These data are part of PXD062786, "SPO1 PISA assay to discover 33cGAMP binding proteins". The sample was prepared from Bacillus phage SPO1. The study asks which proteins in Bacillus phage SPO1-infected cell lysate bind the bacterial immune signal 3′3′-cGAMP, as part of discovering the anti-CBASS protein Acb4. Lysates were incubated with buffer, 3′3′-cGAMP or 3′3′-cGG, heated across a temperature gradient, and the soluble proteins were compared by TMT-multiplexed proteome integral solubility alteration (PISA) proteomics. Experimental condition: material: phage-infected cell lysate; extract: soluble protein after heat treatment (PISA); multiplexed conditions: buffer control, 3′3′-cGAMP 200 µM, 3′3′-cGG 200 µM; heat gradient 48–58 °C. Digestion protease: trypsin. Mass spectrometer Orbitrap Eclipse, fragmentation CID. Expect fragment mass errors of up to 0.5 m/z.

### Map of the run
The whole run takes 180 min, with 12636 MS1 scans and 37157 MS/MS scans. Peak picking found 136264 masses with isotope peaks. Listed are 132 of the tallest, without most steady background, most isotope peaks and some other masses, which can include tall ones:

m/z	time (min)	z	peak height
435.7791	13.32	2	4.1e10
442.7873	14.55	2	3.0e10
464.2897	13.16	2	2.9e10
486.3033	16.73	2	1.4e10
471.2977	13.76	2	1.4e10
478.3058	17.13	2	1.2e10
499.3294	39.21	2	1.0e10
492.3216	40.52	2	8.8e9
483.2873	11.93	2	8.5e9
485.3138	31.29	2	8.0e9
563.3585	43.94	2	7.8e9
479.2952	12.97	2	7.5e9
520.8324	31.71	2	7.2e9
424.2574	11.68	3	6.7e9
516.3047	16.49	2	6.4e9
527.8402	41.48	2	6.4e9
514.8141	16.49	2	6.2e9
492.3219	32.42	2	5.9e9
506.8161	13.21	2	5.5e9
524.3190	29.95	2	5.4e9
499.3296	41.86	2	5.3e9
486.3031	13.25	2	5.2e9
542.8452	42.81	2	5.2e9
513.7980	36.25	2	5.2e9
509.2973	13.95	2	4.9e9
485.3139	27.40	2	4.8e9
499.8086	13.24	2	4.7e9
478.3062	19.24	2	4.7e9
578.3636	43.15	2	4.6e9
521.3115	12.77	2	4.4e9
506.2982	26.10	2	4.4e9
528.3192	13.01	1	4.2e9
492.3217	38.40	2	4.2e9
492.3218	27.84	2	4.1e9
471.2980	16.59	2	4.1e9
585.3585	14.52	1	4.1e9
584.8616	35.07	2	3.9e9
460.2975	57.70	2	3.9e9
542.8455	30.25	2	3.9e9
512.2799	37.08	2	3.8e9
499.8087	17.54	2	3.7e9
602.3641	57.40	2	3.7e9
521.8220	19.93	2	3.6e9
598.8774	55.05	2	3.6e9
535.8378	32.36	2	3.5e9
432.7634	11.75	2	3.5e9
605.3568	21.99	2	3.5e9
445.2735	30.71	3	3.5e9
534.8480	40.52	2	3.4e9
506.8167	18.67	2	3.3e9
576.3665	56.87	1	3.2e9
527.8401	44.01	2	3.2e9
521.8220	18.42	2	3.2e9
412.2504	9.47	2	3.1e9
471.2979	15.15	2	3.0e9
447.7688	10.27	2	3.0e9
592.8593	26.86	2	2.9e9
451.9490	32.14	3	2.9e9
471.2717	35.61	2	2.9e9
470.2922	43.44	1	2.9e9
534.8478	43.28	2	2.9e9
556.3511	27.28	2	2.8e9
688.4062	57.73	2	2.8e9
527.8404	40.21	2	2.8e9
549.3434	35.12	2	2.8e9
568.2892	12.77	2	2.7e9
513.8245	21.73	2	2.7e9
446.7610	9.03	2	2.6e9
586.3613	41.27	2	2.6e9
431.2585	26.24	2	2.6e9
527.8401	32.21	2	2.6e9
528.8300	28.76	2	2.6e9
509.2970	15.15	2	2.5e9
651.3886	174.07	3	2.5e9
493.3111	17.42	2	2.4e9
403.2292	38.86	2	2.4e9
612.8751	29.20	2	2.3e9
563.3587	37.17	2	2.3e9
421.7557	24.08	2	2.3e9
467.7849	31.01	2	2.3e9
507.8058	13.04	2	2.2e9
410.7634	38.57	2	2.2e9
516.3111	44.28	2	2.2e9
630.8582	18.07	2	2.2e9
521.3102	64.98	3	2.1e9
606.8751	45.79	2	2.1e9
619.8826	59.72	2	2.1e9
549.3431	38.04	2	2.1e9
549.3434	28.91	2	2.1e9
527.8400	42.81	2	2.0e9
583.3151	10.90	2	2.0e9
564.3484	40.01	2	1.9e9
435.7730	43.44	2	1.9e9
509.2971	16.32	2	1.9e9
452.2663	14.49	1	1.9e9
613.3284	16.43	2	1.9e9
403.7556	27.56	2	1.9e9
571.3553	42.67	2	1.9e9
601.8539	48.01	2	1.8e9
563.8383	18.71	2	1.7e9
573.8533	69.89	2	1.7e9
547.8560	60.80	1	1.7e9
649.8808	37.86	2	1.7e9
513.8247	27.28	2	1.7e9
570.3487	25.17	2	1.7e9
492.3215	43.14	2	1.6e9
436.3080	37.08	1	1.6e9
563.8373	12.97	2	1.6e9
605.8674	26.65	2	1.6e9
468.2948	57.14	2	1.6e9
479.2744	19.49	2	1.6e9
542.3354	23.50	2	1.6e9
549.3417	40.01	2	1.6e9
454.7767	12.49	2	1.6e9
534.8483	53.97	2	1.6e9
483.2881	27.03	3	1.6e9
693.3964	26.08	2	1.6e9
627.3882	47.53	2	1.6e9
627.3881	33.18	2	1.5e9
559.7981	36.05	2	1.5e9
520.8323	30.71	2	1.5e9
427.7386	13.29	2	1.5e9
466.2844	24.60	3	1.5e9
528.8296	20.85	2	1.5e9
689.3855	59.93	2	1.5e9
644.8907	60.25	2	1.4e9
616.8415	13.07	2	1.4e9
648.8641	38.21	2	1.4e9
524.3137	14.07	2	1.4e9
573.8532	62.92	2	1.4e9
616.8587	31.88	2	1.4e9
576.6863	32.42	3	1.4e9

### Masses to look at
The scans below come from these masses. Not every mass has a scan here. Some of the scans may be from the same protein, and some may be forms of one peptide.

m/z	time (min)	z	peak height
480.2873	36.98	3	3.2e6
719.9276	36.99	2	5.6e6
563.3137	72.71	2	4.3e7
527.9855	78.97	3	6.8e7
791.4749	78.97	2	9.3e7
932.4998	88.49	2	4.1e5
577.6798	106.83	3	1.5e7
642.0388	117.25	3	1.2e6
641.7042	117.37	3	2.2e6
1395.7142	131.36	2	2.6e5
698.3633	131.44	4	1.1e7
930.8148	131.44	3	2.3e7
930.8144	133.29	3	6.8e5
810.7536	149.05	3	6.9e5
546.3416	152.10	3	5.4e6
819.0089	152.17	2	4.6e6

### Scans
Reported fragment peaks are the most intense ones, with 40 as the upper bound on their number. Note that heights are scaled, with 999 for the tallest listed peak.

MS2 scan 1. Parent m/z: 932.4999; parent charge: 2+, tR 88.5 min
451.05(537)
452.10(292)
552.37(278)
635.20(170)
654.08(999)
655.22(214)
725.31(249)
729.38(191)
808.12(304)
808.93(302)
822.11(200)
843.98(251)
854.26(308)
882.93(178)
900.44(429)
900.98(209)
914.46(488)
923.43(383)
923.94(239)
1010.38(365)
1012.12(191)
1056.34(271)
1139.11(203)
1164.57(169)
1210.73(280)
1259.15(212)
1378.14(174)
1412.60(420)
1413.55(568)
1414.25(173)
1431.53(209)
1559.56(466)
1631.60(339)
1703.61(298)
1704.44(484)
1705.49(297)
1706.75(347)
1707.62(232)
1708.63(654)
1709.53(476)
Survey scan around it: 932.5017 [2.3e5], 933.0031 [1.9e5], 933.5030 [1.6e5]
Peptide call: [TMTpro]-FSDAESNSGLTK[TMTpro]
P(correct): 99%
Not ruled out: none
Ion assignments: y1+ 451.05 | y2+ 552.37 | b3+ 654.08 | b3+ 13C 655.22 | b4+ 725.31 | b5+ 854.26 | y7+ 1010.38 | y9+ 1210.73 | y11+ 1412.60 | b11+ 1413.55

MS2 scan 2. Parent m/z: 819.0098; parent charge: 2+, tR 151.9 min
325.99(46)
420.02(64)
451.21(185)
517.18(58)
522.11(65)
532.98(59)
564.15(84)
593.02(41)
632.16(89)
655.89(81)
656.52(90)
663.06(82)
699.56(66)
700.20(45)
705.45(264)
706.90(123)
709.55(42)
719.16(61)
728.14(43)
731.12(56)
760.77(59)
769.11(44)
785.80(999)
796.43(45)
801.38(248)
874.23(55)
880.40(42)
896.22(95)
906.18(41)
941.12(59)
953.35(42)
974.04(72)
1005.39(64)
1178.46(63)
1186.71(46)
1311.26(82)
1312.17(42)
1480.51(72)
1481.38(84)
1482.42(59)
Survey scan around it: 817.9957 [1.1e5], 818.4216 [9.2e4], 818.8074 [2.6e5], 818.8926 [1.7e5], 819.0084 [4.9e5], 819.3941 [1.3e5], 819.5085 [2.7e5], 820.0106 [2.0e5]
Peptide call: [TMTpro]-DLVVQDVLK[TMTpro]
P(correct): 99%
Not ruled out: none
Ion assignments: b1+ 420.02 | y1+ 451.21 | b2+ 532.98 | y2+ 564.15 | b3+ 632.16 | y3+ 663.06 | b4+ 731.12 | y5+ 906.18 | y6+ 1005.39 | b8+ 1186.71

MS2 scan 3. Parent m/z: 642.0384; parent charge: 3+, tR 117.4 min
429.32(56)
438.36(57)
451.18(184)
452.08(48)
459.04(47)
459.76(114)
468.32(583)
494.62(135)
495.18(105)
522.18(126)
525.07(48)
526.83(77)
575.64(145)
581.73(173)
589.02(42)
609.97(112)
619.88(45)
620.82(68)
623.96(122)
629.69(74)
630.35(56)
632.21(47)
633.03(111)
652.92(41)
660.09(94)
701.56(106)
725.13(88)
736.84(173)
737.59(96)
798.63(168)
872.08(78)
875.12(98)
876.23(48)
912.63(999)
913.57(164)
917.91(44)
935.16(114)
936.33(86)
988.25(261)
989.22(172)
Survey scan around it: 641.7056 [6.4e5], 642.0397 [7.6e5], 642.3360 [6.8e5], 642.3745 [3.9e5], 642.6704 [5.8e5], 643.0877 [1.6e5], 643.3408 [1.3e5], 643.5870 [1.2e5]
Peptide call: [TMTpro]-ELISQLPNSDAK[TMTpro] picked at isotope +1
P(correct): 99%
Not ruled out: none
Ion assignments: y1+ 451.18 | y1+ 13C 452.08 | y6-H2O++ 459.04 | y6++ 468.32 | b6++ 494.62 | y2+ 522.18 | b3+ 660.09 | b10++ 701.56 | b5+ 875.12 | b5+ 13C 876.23 | y6+ 935.16 | y6+ 13C 936.33 | b6+ 988.25 | b6+ 13C 989.22

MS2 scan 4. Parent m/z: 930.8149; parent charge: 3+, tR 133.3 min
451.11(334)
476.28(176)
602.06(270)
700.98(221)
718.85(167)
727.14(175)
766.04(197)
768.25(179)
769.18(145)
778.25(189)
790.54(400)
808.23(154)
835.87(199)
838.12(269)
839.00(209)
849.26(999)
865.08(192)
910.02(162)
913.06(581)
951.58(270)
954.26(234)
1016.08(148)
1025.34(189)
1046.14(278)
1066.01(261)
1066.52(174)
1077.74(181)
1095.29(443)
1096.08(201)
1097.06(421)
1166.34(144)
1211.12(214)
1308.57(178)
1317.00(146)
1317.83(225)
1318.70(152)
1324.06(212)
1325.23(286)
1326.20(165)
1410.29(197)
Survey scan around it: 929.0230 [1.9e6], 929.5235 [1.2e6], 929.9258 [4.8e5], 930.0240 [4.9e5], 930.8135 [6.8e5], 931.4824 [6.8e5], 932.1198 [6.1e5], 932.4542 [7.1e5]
Peptide call: [TMTpro]-SQVFSTAADNQTAVDIHVLQGER
P(correct): 99%
Not ruled out: none
Ion assignments: y8++ 476.28 | y5+ 602.06 | y6+ 700.98 | b11++ 727.14 | b4+ 766.04 | b12++ 778.25 | y14++ 790.54 | y7+ 838.12 | b6+ 954.26 | b7+ 1025.34 | y9+ 1066.52 | b18++ 1095.29 | b22++ 1308.57 | b10+ 1325.23 | b10+ 13C 1326.20

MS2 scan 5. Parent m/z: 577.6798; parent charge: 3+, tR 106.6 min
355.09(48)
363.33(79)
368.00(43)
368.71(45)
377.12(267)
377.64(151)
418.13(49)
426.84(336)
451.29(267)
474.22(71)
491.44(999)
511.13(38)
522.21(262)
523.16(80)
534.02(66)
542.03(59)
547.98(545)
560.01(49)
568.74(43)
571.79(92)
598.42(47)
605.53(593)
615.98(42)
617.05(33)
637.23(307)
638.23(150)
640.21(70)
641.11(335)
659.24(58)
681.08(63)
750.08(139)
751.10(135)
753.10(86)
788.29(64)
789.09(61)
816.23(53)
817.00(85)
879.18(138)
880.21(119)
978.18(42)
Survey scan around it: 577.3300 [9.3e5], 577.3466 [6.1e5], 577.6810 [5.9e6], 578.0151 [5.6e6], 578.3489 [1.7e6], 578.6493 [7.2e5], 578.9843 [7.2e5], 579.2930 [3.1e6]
Peptide call: [TMTpro]-LPTHVEIDAK[TMTpro]
P(correct): 99%
Not ruled out: none
Ion assignments: b4++ 377.12 | b1+ 418.13 | b5++ 426.84 | y1+ 451.29 | b6++ 491.44 | y2+ 522.21 | y2+ 13C 523.16 | b7++ 547.98 | parent-H2O+++ 571.79 | b8++ 605.53 | y3+ 637.23 | y3+ 13C 638.23 | b9++ 641.11 | y4+ 750.08 | b4+ 753.10 | y5+ 879.18 | y6+ 978.18

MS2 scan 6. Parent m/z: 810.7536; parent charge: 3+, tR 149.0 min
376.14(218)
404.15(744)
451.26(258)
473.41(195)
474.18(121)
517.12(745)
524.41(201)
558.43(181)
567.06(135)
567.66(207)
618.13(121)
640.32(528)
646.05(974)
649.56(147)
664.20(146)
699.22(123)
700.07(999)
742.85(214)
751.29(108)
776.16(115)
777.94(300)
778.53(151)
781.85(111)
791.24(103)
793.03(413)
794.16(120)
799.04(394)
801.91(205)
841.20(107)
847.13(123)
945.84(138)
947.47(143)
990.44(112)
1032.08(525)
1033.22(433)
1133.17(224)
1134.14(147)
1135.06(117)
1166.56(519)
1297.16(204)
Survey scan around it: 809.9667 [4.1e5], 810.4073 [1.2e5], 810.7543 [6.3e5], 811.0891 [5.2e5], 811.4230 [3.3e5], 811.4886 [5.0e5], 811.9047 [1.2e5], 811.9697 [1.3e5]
Peptide call: [TMTpro]-AIDENVTSYTPNAGYLELR
P(correct): 90%
Not ruled out: none
Ion assignments: b6++ 473.41 | y9++ 517.12 | y10++ 567.06 | b9++ 649.56 | b10++ 700.07 | y13++ 742.85 | b5+ 847.13 | y9+ 1032.08 | y9+ 13C 1033.22 | y10+ 1133.17

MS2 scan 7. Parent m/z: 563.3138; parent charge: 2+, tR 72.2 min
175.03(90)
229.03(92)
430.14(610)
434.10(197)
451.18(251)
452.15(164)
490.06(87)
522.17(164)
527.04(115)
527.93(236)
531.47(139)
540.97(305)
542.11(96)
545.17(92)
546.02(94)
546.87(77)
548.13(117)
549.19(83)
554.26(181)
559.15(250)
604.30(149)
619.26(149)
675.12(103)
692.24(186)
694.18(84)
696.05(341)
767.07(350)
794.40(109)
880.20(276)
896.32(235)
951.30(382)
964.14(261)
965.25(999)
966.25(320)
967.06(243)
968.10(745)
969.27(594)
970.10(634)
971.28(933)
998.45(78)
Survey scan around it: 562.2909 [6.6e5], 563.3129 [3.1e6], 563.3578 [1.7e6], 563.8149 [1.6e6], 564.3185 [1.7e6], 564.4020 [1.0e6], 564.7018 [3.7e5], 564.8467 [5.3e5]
Peptide call: [TMTpro]-FDEAIAR
P(correct): 98%
Not ruled out: none
Ion assignments: y1+ 175.03 | y2-NH3+ 229.03 | y4+ 430.14 | b1+ 452.15 | parent-H2O++ 554.26 | y5+ 559.15 | b3+ 696.05 | b4+ 767.07 | b5+ 880.20 | b6+ 951.30

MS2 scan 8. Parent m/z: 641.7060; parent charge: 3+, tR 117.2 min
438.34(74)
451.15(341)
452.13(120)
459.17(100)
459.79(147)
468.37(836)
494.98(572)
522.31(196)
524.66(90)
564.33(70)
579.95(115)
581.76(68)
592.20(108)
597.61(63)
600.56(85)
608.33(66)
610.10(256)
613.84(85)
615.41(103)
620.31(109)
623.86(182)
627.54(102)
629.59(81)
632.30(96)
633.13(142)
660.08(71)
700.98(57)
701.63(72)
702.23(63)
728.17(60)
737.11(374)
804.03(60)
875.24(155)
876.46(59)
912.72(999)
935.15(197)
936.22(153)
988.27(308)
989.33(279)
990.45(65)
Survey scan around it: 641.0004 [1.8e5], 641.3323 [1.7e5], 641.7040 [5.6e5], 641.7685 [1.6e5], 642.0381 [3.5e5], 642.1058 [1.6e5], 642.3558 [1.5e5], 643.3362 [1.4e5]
Peptide call: [TMTpro]-ELISQLPNSDAK[TMTpro]
P(correct): 90%
Not ruled out: none
Ion assignments: y1+ 451.15 | y1+ 13C 452.13 | y6-H2O++ 459.17 | y6++ 468.37 | b6++ 494.98 | y2+ 522.31 | y7++ 524.66 | b8++ 600.56 | y9++ or a3+ 632.30 | b3+ 660.08 | b11++ 737.11 | b5+ 875.24 | y6+ 935.15 | b6+ 988.27

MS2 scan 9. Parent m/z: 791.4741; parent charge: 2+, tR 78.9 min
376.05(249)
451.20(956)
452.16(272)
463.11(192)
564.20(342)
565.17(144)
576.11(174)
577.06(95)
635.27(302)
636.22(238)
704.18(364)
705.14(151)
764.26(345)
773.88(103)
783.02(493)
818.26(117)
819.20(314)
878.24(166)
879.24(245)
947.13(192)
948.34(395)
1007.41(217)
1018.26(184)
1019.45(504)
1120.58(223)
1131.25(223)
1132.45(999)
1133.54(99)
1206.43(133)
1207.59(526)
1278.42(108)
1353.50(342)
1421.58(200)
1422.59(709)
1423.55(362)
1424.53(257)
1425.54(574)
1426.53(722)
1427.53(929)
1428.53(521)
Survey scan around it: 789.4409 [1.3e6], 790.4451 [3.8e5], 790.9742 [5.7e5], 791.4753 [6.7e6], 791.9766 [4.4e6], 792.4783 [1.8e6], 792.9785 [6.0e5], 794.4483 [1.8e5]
Peptide call: [TMTpro]-ASLQNEAIK[TMTpro]
P(correct): 99%
Not ruled out: none
Ion assignments: b1+ 376.05 | y1+ 451.20 | y1+ 13C 452.16 | b2+ 463.11 | y2+ 564.20 | y2+ 13C 565.17 | b3+ 576.11 | y3+ 635.27 | b4+ 704.18 | b4+ 13C 705.14 | y4+ 764.26 | b5+ 818.26 | y5+ 878.24 | b7+ 1018.26 | y8+ 1206.43

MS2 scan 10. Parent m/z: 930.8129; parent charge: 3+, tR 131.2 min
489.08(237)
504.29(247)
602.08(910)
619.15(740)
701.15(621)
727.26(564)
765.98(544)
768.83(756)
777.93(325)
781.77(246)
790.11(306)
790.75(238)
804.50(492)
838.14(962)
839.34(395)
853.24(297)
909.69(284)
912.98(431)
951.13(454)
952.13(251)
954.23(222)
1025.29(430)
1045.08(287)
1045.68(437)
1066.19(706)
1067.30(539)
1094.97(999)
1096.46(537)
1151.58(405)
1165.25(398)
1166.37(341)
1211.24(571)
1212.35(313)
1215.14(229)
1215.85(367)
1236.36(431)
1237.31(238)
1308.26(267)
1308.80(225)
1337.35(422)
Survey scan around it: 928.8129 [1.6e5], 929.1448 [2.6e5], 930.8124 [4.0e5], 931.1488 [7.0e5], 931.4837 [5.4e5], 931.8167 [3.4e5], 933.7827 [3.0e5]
Same precursor as scan 4, but 2 min earlier. The peaks in common include that scan's b12++, b18++, b22++, y5+, y6+, y7+, y9+ and y14++.
Peptide call: [TMTpro]-SQVFSTAADNQTAVDIHVLQGER
P(correct): 99%
Not ruled out: none
Ion assignments: y4+ 489.08 | y5+ 602.08 | b3+ or y11++ 619.15 | y6+ 701.15 | b11++ 727.26 | b4+ 765.98 | b12-H2O++ 768.83 | b12++ 777.93 | y14-NH3++ or y14-H2O++ 781.77 | y14++ 790.11 | y7+ 838.14 | y7+ 13C 839.34 | b5+ 853.24 | y17-H2O++ 909.69 | y8+ 951.13 | y8+ 13C 952.13 | b6+ 954.23 | b7+ 1025.29 | b17++ 1045.68 | y9+ 1066.19 | y9+ 13C 1067.30 | b18++ 1094.97 | b8+ 1096.46 | b19++ 1151.58 | y10+ 1165.25 | y10+ 13C 1166.37 | b9+ 1211.24 | b9+ 13C 1212.35 | b20++ 1215.85 | y11+ 1236.36 | y11+ 13C 1237.31 | b22++ 1308.80 | y12+ 1337.35

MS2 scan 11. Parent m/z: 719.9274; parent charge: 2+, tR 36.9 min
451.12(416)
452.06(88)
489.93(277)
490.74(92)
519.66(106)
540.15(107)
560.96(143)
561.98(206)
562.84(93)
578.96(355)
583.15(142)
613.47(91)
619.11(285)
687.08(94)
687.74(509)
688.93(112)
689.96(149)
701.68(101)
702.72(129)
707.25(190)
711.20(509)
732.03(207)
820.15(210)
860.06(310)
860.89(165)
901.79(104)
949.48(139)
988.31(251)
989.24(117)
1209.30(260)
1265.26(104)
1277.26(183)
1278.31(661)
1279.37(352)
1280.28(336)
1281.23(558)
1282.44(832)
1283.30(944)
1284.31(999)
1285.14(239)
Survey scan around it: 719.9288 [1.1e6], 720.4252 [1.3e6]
Peptide call: [TMTpro]-GQELQQK[TMTpro]
P(correct): 98%
Not ruled out: none
Ion assignments: y1+ 451.12 | y1+ 13C 452.06 | b2+ 489.93 | b2+ 13C 490.74 | y2-H2O+ 560.96 | y2+ 578.96 | b3+ 619.11 | y3+ 707.25 | b4+ 732.03 | y4+ 820.15 | b5+ 860.06 | b5+ 13C 860.89 | y5+ 949.48 | b6+ 988.31 | b6+ 13C 989.24

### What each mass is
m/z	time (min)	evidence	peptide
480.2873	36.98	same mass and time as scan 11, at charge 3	[TMTpro]-GQELQQK[TMTpro]
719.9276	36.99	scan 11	[TMTpro]-GQELQQK[TMTpro]
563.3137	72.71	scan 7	[TMTpro]-FDEAIAR
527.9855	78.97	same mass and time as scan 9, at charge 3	[TMTpro]-ASLQNEAIK[TMTpro]
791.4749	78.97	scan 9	[TMTpro]-ASLQNEAIK[TMTpro]
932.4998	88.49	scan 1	[TMTpro]-FSDAESNSGLTK[TMTpro]
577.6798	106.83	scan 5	[TMTpro]-LPTHVEIDAK[TMTpro]
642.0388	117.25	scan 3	[TMTpro]-ELISQLPNSDAK[TMTpro] picked at isotope +1
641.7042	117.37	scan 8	[TMTpro]-ELISQLPNSDAK[TMTpro]
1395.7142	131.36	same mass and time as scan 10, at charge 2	[TMTpro]-SQVFSTAADNQTAVDIHVLQGER
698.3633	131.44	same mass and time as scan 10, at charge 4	[TMTpro]-SQVFSTAADNQTAVDIHVLQGER
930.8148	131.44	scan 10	[TMTpro]-SQVFSTAADNQTAVDIHVLQGER
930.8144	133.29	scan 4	[TMTpro]-SQVFSTAADNQTAVDIHVLQGER
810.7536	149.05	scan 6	[TMTpro]-AIDENVTSYTPNAGYLELR
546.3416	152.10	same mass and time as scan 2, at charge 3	[TMTpro]-DLVVQDVLK[TMTpro]
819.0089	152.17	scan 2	[TMTpro]-DLVVQDVLK[TMTpro]